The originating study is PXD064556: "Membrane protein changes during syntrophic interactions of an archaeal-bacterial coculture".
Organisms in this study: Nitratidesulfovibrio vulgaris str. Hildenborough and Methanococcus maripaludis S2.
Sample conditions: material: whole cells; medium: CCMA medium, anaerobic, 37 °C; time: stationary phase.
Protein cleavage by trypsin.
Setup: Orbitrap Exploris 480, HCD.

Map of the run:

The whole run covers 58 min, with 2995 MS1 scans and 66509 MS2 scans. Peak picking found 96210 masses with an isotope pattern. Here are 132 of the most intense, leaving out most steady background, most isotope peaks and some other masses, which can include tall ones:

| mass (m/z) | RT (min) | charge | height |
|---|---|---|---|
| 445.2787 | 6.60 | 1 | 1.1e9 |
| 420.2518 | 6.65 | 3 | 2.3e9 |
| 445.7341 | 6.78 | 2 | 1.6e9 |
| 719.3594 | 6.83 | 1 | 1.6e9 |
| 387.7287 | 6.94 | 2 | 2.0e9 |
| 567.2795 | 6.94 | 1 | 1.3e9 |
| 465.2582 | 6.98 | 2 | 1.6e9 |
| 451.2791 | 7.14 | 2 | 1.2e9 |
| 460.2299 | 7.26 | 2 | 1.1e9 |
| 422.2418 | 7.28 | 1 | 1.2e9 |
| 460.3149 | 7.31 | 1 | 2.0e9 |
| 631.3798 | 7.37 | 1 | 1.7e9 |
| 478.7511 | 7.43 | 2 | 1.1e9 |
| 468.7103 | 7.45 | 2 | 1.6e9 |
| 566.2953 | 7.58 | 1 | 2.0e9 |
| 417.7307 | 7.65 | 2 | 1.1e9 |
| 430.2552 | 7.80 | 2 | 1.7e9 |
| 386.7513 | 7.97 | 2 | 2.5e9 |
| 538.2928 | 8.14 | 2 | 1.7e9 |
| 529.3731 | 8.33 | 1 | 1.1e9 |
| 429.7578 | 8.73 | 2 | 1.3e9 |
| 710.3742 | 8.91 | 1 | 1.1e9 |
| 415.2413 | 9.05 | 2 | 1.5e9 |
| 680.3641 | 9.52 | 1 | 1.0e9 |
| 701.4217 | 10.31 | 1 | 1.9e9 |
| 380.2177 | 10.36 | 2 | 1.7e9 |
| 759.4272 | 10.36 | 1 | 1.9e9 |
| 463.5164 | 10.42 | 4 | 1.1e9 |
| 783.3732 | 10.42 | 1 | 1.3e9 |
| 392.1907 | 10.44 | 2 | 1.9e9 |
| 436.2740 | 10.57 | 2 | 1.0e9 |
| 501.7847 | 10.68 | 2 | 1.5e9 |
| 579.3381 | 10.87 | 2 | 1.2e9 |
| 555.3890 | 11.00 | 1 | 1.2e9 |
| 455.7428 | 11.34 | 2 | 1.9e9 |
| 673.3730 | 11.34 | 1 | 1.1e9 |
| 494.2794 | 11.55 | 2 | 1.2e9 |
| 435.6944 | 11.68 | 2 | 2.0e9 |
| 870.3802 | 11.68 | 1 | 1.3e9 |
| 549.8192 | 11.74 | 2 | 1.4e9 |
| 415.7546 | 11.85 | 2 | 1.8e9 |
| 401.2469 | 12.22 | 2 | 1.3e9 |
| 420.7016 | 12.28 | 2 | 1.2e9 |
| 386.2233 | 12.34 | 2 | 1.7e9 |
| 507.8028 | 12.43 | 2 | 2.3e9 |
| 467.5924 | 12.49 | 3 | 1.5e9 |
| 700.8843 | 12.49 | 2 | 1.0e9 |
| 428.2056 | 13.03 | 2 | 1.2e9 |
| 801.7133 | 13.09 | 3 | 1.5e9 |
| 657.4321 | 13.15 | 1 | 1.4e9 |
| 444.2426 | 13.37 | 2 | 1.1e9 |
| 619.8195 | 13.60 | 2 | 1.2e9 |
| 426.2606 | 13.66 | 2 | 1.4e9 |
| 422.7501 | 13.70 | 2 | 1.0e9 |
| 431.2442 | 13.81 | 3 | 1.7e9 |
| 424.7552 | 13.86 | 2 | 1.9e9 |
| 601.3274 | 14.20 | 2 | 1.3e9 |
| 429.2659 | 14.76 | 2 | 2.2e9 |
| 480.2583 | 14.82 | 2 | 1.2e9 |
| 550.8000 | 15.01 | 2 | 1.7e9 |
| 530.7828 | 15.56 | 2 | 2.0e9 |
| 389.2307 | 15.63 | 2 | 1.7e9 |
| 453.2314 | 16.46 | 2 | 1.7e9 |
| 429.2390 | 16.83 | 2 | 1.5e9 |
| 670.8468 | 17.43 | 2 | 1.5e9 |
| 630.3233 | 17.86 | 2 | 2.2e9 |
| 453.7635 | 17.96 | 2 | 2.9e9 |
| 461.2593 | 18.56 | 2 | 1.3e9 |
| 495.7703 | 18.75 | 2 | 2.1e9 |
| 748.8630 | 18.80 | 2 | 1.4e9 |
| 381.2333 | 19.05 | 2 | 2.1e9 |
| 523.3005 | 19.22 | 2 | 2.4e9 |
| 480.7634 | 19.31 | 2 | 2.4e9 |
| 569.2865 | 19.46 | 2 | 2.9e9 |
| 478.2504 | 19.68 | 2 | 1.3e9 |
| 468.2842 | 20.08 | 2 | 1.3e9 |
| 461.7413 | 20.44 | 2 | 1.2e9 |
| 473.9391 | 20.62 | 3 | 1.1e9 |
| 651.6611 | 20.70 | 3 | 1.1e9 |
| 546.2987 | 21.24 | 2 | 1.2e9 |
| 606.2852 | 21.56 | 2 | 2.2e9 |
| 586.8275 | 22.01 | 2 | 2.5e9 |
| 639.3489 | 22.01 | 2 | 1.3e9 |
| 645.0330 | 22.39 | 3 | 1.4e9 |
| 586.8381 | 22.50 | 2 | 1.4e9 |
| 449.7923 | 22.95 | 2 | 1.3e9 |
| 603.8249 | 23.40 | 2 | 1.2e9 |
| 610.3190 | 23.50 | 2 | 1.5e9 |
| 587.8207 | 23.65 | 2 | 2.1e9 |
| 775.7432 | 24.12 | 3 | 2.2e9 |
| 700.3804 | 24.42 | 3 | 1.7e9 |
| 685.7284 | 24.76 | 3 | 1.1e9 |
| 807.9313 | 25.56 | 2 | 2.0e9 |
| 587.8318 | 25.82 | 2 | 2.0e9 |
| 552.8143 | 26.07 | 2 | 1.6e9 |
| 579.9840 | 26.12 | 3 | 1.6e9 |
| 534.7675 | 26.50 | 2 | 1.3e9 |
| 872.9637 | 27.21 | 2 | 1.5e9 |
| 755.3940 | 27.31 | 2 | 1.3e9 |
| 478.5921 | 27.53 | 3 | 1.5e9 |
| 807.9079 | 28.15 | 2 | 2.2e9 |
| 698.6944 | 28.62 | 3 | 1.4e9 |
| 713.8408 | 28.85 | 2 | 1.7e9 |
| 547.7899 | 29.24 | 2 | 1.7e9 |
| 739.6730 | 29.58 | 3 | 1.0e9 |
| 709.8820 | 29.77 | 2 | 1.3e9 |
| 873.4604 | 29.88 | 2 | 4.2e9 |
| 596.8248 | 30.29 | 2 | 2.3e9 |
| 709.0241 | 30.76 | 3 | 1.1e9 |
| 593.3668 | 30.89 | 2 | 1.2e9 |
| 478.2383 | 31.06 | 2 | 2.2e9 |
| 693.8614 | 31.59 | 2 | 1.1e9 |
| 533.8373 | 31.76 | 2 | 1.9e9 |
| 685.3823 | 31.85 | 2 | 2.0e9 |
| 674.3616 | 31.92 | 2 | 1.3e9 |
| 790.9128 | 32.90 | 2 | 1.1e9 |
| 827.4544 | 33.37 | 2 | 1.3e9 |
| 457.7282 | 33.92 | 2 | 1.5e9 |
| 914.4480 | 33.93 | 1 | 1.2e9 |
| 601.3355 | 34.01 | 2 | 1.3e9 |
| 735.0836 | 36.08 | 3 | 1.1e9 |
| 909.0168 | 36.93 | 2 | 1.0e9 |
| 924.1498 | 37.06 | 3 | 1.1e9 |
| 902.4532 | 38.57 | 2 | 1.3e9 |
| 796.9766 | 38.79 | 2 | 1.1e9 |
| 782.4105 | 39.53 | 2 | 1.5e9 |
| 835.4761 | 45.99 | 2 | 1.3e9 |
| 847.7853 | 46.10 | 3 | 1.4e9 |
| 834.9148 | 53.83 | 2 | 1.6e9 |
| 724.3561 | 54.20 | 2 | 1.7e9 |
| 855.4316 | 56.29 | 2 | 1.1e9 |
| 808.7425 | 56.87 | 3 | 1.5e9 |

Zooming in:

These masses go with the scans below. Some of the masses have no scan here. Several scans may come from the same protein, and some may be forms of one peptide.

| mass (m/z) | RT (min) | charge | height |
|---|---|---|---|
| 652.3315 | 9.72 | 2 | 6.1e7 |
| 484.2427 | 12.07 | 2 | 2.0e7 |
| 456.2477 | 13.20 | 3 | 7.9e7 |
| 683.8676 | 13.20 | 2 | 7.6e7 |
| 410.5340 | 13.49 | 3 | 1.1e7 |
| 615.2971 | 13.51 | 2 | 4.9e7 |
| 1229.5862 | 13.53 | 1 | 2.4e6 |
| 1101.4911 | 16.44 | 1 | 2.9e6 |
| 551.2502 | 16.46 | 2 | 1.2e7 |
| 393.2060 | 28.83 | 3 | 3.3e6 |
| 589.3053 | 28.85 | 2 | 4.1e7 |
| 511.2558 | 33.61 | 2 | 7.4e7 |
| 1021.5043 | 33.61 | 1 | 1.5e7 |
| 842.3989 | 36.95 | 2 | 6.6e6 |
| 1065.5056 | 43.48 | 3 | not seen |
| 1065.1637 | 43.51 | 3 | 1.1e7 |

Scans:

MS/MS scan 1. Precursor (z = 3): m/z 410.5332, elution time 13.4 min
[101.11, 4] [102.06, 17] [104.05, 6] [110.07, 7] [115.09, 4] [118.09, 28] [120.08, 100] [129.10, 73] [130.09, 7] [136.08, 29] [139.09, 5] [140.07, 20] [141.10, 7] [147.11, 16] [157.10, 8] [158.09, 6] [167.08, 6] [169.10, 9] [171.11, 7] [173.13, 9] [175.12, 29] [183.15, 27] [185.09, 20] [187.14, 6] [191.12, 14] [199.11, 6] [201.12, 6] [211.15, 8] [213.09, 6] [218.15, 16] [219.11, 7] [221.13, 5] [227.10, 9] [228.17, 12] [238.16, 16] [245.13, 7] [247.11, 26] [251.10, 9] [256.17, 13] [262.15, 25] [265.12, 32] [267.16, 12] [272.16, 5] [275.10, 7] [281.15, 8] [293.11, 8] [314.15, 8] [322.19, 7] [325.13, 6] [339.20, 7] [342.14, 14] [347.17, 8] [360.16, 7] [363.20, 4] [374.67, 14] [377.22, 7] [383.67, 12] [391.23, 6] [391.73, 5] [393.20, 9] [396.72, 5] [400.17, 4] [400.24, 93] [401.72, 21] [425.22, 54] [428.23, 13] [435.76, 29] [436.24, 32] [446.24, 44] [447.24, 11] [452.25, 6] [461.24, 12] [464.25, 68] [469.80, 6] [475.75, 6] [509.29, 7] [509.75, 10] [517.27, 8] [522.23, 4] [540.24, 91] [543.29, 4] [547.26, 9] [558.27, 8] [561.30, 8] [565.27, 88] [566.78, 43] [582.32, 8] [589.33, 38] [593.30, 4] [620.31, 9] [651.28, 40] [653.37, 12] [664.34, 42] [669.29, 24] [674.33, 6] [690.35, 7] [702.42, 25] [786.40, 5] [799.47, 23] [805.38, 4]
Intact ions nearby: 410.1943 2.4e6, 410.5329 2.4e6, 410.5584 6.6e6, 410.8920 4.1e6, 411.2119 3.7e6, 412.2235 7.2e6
What it could be: {"KFTSPEDYSR": "firm"}
Protein: Reductase, iron-sulfur binding subunit, putative (DVU_1287, Q72CJ6, Nitratidesulfovibrio vulgaris)
Annotated peaks: 120.08 F immonium; 540.24 y4; 464.25 b4; 425.22 y3; 446.24 b4-H2O; 651.28 y5-H2O; 175.12 y1; 136.08 Y immonium; 262.15 y2; 669.29 y5; 102.06 E immonium; 374.67 y6-H2O(2+); 383.67 y6(2+); 561.30 b5; 245.13 y2-NH3; 690.35 b6; 377.22 b3; 158.09 y1-NH3; 522.23 y4-H2O; 543.29 b5-H2O; 101.11 a1; 805.38 b7

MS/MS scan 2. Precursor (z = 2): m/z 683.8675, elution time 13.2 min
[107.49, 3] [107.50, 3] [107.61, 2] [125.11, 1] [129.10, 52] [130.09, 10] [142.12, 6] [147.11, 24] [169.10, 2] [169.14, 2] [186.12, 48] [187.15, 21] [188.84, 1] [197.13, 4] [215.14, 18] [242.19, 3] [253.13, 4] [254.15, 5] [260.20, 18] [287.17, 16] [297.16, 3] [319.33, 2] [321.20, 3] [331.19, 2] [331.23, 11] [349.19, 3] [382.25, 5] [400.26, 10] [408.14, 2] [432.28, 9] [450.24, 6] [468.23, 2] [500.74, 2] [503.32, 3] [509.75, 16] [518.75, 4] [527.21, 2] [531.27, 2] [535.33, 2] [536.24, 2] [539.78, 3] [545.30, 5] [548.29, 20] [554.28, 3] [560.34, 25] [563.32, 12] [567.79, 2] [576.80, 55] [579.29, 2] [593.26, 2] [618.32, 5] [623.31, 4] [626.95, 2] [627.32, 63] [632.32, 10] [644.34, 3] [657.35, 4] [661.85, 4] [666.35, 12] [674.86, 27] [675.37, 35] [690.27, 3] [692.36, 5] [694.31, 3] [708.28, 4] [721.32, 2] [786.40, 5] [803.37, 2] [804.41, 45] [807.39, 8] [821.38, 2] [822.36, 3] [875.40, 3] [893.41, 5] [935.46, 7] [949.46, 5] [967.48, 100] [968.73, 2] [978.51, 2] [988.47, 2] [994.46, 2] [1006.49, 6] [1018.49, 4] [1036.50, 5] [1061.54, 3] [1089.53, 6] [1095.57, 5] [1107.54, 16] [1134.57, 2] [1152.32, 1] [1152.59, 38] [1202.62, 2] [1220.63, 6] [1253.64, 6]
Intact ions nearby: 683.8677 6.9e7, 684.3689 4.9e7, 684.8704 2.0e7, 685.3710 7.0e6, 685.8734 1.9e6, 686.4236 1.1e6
What it could be: {"LTGKYEDGATALK": "firm"}
Protein: Reductase, iron-sulfur binding subunit, putative (DVU_1287, Q72CJ6, Nitratidesulfovibrio vulgaris)
Annotated peaks: 967.48 y9; 627.32 y12(2+); 576.80 y11(2+); 129.10 y1-H2O; 186.12 int GK; 804.41 y8; 1152.59 y11; 675.37 y7; 674.86 prec-H2O(2+); 560.34 y6; 147.11 y1; 187.15 a2; 548.29 y10(2+); 260.20 y2; 215.14 b2; 1107.54 b11; 287.17 int TGK; 509.75 b10-H2O(2+); 563.32 b5; 331.23 y3; 400.26 b4; 130.09 y1-NH3; 432.28 y4; 807.39 b7; 935.46 b9; 450.24 int TGKY; 1220.63 b12; 1253.64 y12; 1089.53 b11-H2O; 618.32 y12-H2O(2+); 1095.57 y10; 1036.50 b10; 254.15 b3-H2O; 786.40 y8-H2O; 382.25 b4-H2O; 692.36 b6; 949.46 y9-H2O; 1018.49 b10-H2O; 518.75 b10(2+); 197.13 b2-H2O; 242.19 y2-H2O; 503.32 y5; 554.28 b11(2+); 349.19 int GKY; 539.78 y10-NH3(2+); 468.23 b9(2+); 1134.57 y11-H2O; 1202.62 b12-H2O; 567.79 y11-H2O(2+); 535.33 a5

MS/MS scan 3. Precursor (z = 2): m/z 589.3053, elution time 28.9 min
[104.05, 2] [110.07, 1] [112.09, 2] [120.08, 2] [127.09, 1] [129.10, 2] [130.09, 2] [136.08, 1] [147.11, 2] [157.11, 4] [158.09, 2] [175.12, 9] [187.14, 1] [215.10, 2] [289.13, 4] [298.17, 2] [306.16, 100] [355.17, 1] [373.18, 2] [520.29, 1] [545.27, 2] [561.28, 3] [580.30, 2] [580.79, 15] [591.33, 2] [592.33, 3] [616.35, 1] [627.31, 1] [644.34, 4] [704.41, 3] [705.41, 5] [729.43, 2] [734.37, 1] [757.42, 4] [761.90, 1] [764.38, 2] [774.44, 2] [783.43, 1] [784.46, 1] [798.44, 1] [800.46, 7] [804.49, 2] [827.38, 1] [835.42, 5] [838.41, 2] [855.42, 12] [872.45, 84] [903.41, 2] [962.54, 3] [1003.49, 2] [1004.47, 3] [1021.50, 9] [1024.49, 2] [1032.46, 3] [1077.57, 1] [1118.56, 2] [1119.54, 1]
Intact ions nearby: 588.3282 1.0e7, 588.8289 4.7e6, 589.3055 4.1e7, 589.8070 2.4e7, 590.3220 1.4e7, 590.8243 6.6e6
What it could be: {"RWAMVIDMR": "firm"}
Protein: Reductase, iron-sulfur binding subunit, putative (DVU_1287, Q72CJ6, Nitratidesulfovibrio vulgaris)
Annotated peaks: 306.16 y2; 872.45 b7; 580.79 prec-NH3(2+); 855.42 b7-NH3; 175.12 y1; 1021.50 y8; 835.42 y7; 157.11 y1-H2O; 289.13 y2-NH3; 757.42 b6; 644.34 b5; 1004.47 y8-NH3; 104.05 M immonium; 112.09 R-NH3 immonium; 580.30 prec-H2O(2+); 1003.49 b8; 158.09 y1-NH3; 545.27 b4; 729.43 a6; 764.38 y6; 616.35 a5; 627.31 b5-NH3

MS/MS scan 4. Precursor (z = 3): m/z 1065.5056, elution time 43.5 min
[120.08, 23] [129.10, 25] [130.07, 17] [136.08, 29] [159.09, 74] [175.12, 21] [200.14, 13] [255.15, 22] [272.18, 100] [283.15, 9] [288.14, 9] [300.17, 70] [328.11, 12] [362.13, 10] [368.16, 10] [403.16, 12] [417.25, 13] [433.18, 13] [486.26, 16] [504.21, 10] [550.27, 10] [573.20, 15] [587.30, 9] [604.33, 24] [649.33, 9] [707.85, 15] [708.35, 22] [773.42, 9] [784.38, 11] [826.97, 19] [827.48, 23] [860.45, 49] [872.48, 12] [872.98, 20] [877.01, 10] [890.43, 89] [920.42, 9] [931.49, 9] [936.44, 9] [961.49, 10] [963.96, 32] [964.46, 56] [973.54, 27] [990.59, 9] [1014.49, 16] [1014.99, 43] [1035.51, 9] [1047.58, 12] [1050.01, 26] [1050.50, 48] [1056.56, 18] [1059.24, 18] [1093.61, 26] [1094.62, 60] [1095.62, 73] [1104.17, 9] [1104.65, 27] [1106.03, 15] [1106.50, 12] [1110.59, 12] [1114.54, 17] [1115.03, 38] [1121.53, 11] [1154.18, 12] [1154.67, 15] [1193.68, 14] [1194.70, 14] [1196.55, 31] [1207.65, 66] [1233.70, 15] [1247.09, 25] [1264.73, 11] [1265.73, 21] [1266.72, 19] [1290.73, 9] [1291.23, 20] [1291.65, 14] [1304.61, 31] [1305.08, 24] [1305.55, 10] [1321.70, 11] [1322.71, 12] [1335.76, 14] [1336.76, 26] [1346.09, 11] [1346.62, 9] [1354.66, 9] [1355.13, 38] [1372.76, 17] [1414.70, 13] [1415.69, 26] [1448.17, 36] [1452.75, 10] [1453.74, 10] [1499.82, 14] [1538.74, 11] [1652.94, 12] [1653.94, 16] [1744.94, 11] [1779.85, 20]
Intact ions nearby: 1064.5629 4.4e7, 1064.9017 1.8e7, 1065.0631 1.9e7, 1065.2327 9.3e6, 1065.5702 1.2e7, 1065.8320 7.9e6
What it could be: {"WLWTDTYEATFPDDMNPHLSQEVLER as its M+1 isotope": "firm"}
Protein: Reductase, iron-sulfur binding subunit, putative (DVU_1287, Q72CJ6, Nitratidesulfovibrio vulgaris)
Annotated peaks: 272.18 a2; 890.43 y15(2+); 159.09 W immonium; 300.17 b2; 1207.65 y10; 964.46 y16(2+)+i; 860.45 y7; 1014.99 y17(2+)+i; 963.96 y16(2+); 136.08 Y immonium; 973.54 y8; 1050.01 y18(2+); 604.33 y10(2+); 120.08 F immonium; 175.12 y1; 1779.85 y15; 1114.54 y19(2+); 1014.49 y17(2+); 486.26 b3; 573.20 int PDDMN; 417.25 y3; 1322.71 y11+i; 403.16 int WTD; 328.11 int PDD; 1110.59 y9; 1346.09 y23-NH3(2+); 1321.70 y11; 784.38 y13(2+); 1453.74 y12+i; 504.21 int WTDT; 1452.75 y12; 773.42 y6; 587.30 b4

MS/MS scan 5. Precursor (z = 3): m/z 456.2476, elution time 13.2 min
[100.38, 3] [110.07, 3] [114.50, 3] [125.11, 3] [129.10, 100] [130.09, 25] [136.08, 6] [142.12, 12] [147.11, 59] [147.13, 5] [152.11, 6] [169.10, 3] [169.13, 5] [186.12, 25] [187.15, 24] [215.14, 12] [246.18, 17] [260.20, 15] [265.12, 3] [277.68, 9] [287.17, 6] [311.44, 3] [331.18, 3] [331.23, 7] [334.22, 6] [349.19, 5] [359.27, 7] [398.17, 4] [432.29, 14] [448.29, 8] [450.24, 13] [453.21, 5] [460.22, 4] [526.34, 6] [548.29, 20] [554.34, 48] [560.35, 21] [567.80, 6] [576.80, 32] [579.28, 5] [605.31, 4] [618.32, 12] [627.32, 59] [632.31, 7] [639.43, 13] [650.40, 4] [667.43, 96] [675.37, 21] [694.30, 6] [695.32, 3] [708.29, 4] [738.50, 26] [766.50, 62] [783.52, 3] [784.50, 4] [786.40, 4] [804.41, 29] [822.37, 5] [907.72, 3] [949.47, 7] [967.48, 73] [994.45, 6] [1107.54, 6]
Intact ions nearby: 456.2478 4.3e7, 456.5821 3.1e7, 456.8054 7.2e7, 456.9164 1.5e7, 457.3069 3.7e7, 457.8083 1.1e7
Same neutral mass as scan 2, in a different charge state and at about the same time. Recurring here: scan 2's y4, y6, y7, y8, y9, y10(2+), y11(2+) and y12(2+).
What it could be: {"LTGKYEDGATALK": "firm"}
Protein: Reductase, iron-sulfur binding subunit, putative (DVU_1287, Q72CJ6, Nitratidesulfovibrio vulgaris)
Annotated peaks: 129.10 y1-H2O; 967.48 y9; 147.11 y1; 627.32 y12(2+); 576.80 y11(2+); 804.41 y8; 186.12 int GK; 130.09 y1-NH3; 187.15 a2; 675.37 y7; 560.35 y6; 548.29 y10(2+); 260.20 y2; 432.29 y4; 450.24 prec-H2O(3+); 215.14 b2; 618.32 y12-H2O(2+); 331.23 y3; 949.47 y9-H2O; 567.80 y11-H2O(2+); 287.17 int TGK; 1107.54 b11; 136.08 Y immonium; 349.19 int GKY; 786.40 y8-H2O

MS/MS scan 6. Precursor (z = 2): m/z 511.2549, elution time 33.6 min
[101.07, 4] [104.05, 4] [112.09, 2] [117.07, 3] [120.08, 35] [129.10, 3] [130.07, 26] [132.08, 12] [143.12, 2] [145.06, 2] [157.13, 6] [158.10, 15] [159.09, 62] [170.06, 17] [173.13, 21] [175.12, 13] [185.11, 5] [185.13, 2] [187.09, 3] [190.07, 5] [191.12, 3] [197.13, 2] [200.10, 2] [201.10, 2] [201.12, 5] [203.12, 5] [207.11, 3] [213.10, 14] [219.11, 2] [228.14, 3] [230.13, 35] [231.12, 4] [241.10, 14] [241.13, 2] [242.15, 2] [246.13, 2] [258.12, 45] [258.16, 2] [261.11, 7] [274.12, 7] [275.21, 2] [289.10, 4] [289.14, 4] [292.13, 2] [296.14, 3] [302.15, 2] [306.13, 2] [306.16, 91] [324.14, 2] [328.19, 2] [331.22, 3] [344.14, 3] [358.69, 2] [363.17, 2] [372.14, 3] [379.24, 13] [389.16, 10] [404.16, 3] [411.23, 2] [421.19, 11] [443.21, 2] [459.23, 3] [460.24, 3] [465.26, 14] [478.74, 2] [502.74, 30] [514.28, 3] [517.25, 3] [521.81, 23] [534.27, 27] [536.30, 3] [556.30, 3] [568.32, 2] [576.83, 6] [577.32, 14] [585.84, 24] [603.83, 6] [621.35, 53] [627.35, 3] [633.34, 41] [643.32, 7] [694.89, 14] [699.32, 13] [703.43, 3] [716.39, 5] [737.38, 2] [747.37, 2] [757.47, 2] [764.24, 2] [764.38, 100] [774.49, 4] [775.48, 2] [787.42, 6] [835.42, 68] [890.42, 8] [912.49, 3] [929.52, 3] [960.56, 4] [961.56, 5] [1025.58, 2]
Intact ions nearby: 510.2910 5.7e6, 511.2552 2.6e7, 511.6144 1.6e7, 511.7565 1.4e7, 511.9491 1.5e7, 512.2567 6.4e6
Relative to scan 3, the neutral mass is about 156.10 Da lighter. Recurring here: scan 3's y1, y2, y6 and y7. Shifted by that mass: that scan's b4 to 389.16 (b3 here).
What it could be: {"WAMVIDMR": "firm"}
Protein: Reductase, iron-sulfur binding subunit, putative (DVU_1287, Q72CJ6, Nitratidesulfovibrio vulgaris)
Annotated peaks: 764.38 y6; 306.16 y2; 835.42 y7; 159.09 W immonium; 258.12 b2; 633.34 y5; 230.13 a2; 502.74 prec-NH3(2+); 534.27 y4; 175.12 y1; 421.19 y3; 389.16 b3; 203.12 int MV-CO; 231.12 int MV; 289.14 y2-NH3; 104.05 M immonium; 459.23 int MVID; 404.16 y3-NH3; 517.25 y4-NH3; 328.19 int VID; 302.15 int AMV; 112.09 R-NH3 immonium
Probably co-isolated: GSFAQLGDLLAERR, 3+, precursor 511.61. Ions: 145.06 b2; 292.13 b3; 331.22 y2; 363.17 b4; 757.47 y6; 929.52 y8

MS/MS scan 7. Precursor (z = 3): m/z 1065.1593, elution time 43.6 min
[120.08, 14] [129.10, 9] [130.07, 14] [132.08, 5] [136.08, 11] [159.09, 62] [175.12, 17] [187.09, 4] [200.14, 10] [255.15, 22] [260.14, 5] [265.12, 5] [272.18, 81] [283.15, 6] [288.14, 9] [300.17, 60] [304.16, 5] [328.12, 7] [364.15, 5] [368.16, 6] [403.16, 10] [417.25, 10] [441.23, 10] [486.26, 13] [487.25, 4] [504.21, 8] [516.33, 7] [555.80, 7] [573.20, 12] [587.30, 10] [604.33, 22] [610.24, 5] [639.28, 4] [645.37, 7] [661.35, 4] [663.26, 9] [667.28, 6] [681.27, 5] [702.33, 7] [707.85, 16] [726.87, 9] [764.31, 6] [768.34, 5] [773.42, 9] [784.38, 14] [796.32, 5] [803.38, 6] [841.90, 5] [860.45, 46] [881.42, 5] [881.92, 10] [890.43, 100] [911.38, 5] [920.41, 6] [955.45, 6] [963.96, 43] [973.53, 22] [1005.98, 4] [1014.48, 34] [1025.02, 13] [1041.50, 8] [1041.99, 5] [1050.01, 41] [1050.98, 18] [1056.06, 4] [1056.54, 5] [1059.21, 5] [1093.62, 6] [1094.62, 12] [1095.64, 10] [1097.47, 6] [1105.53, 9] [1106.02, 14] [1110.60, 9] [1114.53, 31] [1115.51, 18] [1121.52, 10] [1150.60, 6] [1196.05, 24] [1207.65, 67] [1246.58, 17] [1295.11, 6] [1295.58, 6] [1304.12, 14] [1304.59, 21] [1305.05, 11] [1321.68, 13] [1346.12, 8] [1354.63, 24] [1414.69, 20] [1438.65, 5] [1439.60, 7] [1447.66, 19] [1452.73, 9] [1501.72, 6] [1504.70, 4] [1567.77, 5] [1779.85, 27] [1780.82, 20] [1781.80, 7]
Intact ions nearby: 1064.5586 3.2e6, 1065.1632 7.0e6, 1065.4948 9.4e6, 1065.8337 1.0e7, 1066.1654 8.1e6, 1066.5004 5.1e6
What it could be: {"WLWTDTYEATFPDDMNPHLSQEVLER": "firm"}
Protein: Reductase, iron-sulfur binding subunit, putative (DVU_1287, Q72CJ6, Nitratidesulfovibrio vulgaris)
Annotated peaks: 890.43 y15(2+); 272.18 a2; 1207.65 y10; 159.09 W immonium; 300.17 b2; 860.45 y7; 963.96 y16(2+); 1050.01 y18(2+); 1014.48 y17(2+); 1114.53 y19(2+); 1779.85 y15; 1354.63 y23(2+); 1196.05 y20(2+); 973.53 y8; 604.33 y10(2+); 1447.66 y24(2+); 1246.58 y21(2+); 175.12 y1; 1106.02 y19-NH3(2+); 120.08 F immonium; 784.38 y13(2+); 1321.68 y11; 573.20 int PDDMN; 136.08 Y immonium; 417.25 y3; 881.92 y15-NH3(2+); 587.30 b4; 403.16 int WTD; 1105.53 y19-H2O(2+); 726.87 y12(2+); 1110.60 y9; 1452.73 y12; 773.42 y6; 288.14 int WT; 504.21 int WTDT; 1346.12 y23-NH3(2+); 1041.50 y18-NH3(2+); 328.12 int PDD; 555.80 y9(2+); 645.37 y5; 702.33 b5; 803.38 b6; 1295.58 y22-NH3(2+); 955.45 y16-NH3(2+); 1438.65 y24-H2O(2+); 304.16 y2; 881.42 y15-H2O(2+); 364.15 int YEA; 265.12 int TY; 260.14 int WT-CO; 841.90 y14(2+); 1567.77 y13; 1005.98 y17-NH3(2+); 661.35 y11(2+)

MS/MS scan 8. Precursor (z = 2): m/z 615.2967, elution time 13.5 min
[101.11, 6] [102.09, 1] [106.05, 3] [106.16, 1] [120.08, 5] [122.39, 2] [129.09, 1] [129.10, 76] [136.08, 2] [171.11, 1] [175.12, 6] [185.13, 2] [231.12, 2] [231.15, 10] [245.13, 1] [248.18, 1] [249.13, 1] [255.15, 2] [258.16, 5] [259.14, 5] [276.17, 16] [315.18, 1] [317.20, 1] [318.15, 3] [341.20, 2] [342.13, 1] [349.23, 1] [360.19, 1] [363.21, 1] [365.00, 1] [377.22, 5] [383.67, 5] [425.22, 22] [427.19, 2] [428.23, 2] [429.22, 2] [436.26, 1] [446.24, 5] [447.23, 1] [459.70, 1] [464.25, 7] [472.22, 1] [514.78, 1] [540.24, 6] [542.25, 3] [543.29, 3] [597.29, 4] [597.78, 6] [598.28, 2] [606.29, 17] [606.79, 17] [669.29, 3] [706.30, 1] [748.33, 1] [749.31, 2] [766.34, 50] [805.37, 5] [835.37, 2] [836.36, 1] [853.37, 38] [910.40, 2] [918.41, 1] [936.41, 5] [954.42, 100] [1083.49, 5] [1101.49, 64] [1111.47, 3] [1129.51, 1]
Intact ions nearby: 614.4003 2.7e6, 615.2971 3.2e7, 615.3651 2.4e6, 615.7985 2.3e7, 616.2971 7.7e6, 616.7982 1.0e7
Same neutral mass as scan 1, at another charge and at about the same time. Shared peaks include that scan's b3, b4, b7, y1, y3, y4, y5 and y6(2+).
What it could be: {"KFTSPEDYSR": "firm"}
Protein: Reductase, iron-sulfur binding subunit, putative (DVU_1287, Q72CJ6, Nitratidesulfovibrio vulgaris)
Annotated peaks: 954.42 y8; 1101.49 y9; 766.34 y6; 853.37 y7; 425.22 y3; 606.79 prec-NH3(2+); 606.29 prec-H2O(2+); 276.17 b2; 464.25 b4; 175.12 y1; 540.24 y4; 101.11 a1; 446.24 b4-H2O; 259.14 b2-NH3; 383.67 y6(2+); 805.37 b7; 1083.49 y9-H2O; 258.16 b2-H2O; 936.41 y8-H2O; 377.22 b3; 120.08 F immonium; 543.29 b5-H2O; 669.29 y5; 542.25 y9-H2O(2+); 749.31 y6-NH3; 136.08 Y immonium; 427.19 y7(2+); 835.37 y7-H2O; 342.13 int PED; 436.26 a4; 349.23 a3; 248.18 a2; 245.13 y2-NH3; 447.23 b4-NH3; 249.13 int FT; 748.33 y6-H2O; 360.19 b3-NH3

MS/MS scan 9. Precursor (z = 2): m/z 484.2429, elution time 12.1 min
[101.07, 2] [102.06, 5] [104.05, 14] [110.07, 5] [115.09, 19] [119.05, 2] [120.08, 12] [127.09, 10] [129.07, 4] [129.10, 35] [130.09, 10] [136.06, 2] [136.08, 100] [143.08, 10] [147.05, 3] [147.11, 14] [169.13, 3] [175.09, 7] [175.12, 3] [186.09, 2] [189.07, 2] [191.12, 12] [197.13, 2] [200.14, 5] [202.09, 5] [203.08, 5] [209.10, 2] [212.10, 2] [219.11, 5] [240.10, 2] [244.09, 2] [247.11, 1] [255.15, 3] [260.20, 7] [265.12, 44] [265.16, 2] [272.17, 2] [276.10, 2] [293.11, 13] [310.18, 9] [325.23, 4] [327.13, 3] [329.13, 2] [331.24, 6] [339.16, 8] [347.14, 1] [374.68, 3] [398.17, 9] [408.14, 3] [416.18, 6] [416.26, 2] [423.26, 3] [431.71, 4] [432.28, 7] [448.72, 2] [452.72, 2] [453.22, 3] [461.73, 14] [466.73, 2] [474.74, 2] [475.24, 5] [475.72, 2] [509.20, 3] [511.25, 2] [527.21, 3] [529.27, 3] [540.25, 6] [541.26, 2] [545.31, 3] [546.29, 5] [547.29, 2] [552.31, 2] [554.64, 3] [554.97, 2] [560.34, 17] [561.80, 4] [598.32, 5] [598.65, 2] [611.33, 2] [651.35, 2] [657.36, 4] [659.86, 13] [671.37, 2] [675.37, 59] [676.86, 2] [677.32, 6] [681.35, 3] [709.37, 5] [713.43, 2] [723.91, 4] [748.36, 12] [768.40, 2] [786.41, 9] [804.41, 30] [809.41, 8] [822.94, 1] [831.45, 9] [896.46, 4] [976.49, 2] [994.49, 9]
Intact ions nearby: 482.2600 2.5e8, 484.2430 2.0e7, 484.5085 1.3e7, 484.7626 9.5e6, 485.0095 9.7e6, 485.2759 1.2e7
Compared with scan 2, this peptide measures about 399.25 Da lighter. Shared peaks include that scan's y1, y2, y3, y4, y6, y7 and y8. Shifted by that mass: scan 2's b6 to 293.11 (b2 here), b7 to 408.14 (b3 here).
What it could be: {"YEDGATALK": "firm"}
Protein: Reductase, iron-sulfur binding subunit, putative (DVU_1287, Q72CJ6, Nitratidesulfovibrio vulgaris)
Annotated peaks: 136.08 Y immonium; 675.37 y7; 265.12 a2; 129.10 y1-H2O; 804.41 y8; 560.34 y6; 147.11 y1; 293.11 b2; 130.09 y1-NH3; 786.41 y8-H2O; 260.20 y2; 432.28 y4; 331.24 y3; 102.06 E immonium; 475.24 prec-H2O(2+); 657.36 y7-H2O; 129.07 int GA; 408.14 b3; 101.07 int GA-CO; 244.09 int DGA
Probably co-isolated: AAMGSAKPVKGQGAEELYK, 4+, precursor 484.51. Ions: 143.08 b2; 310.18 y2; 423.26 y3; 552.31 y4; 681.35 y5; 809.41 y7; 994.49 y9

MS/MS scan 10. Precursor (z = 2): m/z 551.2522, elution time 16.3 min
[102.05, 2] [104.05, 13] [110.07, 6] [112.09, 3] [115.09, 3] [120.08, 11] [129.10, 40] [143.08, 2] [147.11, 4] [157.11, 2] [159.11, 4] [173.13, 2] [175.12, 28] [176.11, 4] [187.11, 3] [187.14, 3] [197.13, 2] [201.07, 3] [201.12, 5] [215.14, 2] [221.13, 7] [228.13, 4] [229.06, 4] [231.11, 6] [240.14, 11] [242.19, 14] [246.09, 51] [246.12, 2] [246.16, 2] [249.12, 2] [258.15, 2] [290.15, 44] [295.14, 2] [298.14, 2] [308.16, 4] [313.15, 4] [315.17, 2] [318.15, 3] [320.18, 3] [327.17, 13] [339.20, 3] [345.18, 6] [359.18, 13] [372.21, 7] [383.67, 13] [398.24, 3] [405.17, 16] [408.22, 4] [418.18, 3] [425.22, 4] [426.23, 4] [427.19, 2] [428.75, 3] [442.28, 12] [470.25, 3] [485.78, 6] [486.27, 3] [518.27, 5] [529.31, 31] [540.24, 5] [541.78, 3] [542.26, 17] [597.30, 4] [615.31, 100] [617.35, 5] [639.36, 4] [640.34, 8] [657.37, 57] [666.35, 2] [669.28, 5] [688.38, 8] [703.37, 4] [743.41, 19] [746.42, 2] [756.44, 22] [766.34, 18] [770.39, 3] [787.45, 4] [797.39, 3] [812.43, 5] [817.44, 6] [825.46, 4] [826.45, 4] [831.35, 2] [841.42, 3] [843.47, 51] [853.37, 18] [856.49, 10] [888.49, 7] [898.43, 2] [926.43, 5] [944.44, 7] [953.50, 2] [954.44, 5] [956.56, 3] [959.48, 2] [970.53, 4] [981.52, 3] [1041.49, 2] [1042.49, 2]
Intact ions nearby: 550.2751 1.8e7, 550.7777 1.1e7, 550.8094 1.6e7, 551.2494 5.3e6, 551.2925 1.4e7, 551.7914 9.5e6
Compared with scan 1, the neutral mass is about 128.09 Da lighter. Shared peaks include scan 1's y1, y3, y4, y5 and y6(2+). Moved by the same mass: that scan's b3 to 249.12 (b2 here).
What it could be: {"FTSPEDYSR": "good"}
Protein: Reductase, iron-sulfur binding subunit, putative (DVU_1287, Q72CJ6, Nitratidesulfovibrio vulgaris)
Annotated peaks: 175.12 y1; 853.37 y7; 766.34 y6; 383.67 y6(2+); 120.08 F immonium; 221.13 a2; 231.11 b2-H2O; 669.28 y5; 540.24 y4; 425.22 y3; 308.16 a3; 318.15 b3-H2O; 418.18 y7-H2O(2+); 112.09 R-NH3 immonium; 102.05 E immonium; 157.11 y1-H2O; 249.12 b2; 427.19 y7(2+)
Probably co-isolated: GSISVQSPVAR, 2+, precursor 550.81. Ions: 246.16 y2; 258.15 b3; 345.18 b4; 442.28 y4; 529.31 y5; 657.37 y6; 756.44 y7; 843.47 y8; 956.56 y9

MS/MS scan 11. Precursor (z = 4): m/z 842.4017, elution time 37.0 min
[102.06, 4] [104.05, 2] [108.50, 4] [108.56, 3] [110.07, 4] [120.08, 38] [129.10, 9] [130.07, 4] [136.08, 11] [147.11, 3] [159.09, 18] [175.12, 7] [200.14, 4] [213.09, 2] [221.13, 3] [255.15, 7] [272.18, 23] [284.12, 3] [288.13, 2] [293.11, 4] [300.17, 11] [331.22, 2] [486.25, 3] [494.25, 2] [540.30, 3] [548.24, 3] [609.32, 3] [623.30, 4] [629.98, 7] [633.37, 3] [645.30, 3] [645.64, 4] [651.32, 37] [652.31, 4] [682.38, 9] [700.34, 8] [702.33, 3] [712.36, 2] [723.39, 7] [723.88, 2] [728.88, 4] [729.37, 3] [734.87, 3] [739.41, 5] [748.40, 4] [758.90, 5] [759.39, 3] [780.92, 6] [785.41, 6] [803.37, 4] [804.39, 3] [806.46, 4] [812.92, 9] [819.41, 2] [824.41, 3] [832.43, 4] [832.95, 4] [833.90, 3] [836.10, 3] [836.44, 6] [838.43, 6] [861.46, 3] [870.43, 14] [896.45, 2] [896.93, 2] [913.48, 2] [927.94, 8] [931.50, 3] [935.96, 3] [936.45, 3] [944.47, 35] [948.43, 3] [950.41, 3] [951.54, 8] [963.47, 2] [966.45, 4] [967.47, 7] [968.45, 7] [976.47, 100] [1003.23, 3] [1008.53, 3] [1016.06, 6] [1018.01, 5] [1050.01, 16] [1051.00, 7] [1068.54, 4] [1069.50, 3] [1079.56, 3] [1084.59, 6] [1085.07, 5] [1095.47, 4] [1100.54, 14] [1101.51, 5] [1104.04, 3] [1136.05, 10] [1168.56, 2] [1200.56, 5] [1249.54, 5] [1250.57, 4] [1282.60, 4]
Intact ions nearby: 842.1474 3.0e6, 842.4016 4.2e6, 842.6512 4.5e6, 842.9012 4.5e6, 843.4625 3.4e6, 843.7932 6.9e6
What it could be: {"WLWTDTYEATFPDDM[Oxidation]NPHLSQEVLERR as its M+1 isotope": "firm"}
Protein: Reductase, iron-sulfur binding subunit, putative (DVU_1287, Q72CJ6, Nitratidesulfovibrio vulgaris)
Annotated peaks: 976.47 y16(2+); 120.08 F immonium; 651.32 y16(3+); 944.47 y16-CH4SO(2+); 272.18 a2; 159.09 W immonium; 1050.01 y17(2+); 1100.54 y18(2+); 870.43 y14(2+); 136.08 Y immonium; 300.17 b2; 1136.05 y19(2+); 682.38 y11(2+); 812.92 y13(2+); 700.34 y17(3+); 927.94 y15(2+); 967.47 y16-H2O(2+); 175.12 y1; 780.92 y13-CH4SO(2+); 838.43 y14-CH4SO(2+); 1018.01 y17-CH4SO(2+); 1249.54 b10-H2O; 1200.56 y20(2+); 739.41 y12(2+); 966.45 b7; 102.06 E immonium; 1095.47 b8; 110.07 H immonium; 803.37 b6; 293.11 int YE; 948.43 b7-H2O; 702.33 b5; 486.25 b3; 804.39 y13-NH3(2+); 104.05 M immonium; 331.22 y2; 213.09 int PD; 288.13 int WT

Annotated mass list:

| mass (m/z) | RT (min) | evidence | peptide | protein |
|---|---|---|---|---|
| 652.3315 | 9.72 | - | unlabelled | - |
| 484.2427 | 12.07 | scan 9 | YEDGATALK | Reductase, iron-sulfur binding subunit, putative (Q72CJ6) |
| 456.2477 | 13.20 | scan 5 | LTGKYEDGATALK | Reductase, iron-sulfur binding subunit, putative (Q72CJ6) |
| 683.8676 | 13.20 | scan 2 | LTGKYEDGATALK | Reductase, iron-sulfur binding subunit, putative (Q72CJ6) |
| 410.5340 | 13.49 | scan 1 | KFTSPEDYSR | Reductase, iron-sulfur binding subunit, putative (Q72CJ6) |
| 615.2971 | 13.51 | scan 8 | KFTSPEDYSR | Reductase, iron-sulfur binding subunit, putative (Q72CJ6) |
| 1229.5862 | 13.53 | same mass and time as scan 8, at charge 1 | KFTSPEDYSR | Reductase, iron-sulfur binding subunit, putative (Q72CJ6) |
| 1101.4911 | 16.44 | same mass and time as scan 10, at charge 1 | FTSPEDYSR | Reductase, iron-sulfur binding subunit, putative (Q72CJ6) |
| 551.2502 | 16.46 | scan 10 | FTSPEDYSR | Reductase, iron-sulfur binding subunit, putative (Q72CJ6) |
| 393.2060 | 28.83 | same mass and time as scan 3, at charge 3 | RWAMVIDMR | Reductase, iron-sulfur binding subunit, putative (Q72CJ6) |
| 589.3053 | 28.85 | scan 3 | RWAMVIDMR | Reductase, iron-sulfur binding subunit, putative (Q72CJ6) |
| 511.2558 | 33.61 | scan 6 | WAMVIDMR | Reductase, iron-sulfur binding subunit, putative (Q72CJ6) |
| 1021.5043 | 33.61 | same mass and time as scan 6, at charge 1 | WAMVIDMR | Reductase, iron-sulfur binding subunit, putative (Q72CJ6) |
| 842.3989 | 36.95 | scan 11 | WLWTDTYEATFPDDM[Oxidation]NPHLSQEVLERR as its M+1 isotope | Reductase, iron-sulfur binding subunit, putative (Q72CJ6) |
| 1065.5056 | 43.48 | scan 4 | WLWTDTYEATFPDDMNPHLSQEVLER as its M+1 isotope | Reductase, iron-sulfur binding subunit, putative (Q72CJ6) |
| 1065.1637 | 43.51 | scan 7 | WLWTDTYEATFPDDMNPHLSQEVLER | Reductase, iron-sulfur binding subunit, putative (Q72CJ6) |

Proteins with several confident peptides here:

- Scans 1, 2, 3, 4, 5, 6, 7, 8, 9, 10 and 11: 8 peptides of Reductase, iron-sulfur binding subunit, putative (DVU_1287, Q72CJ6, Nitratidesulfovibrio vulgaris). These scans cover residues 38-50, 53-71 and 93-119 of its 261 residues.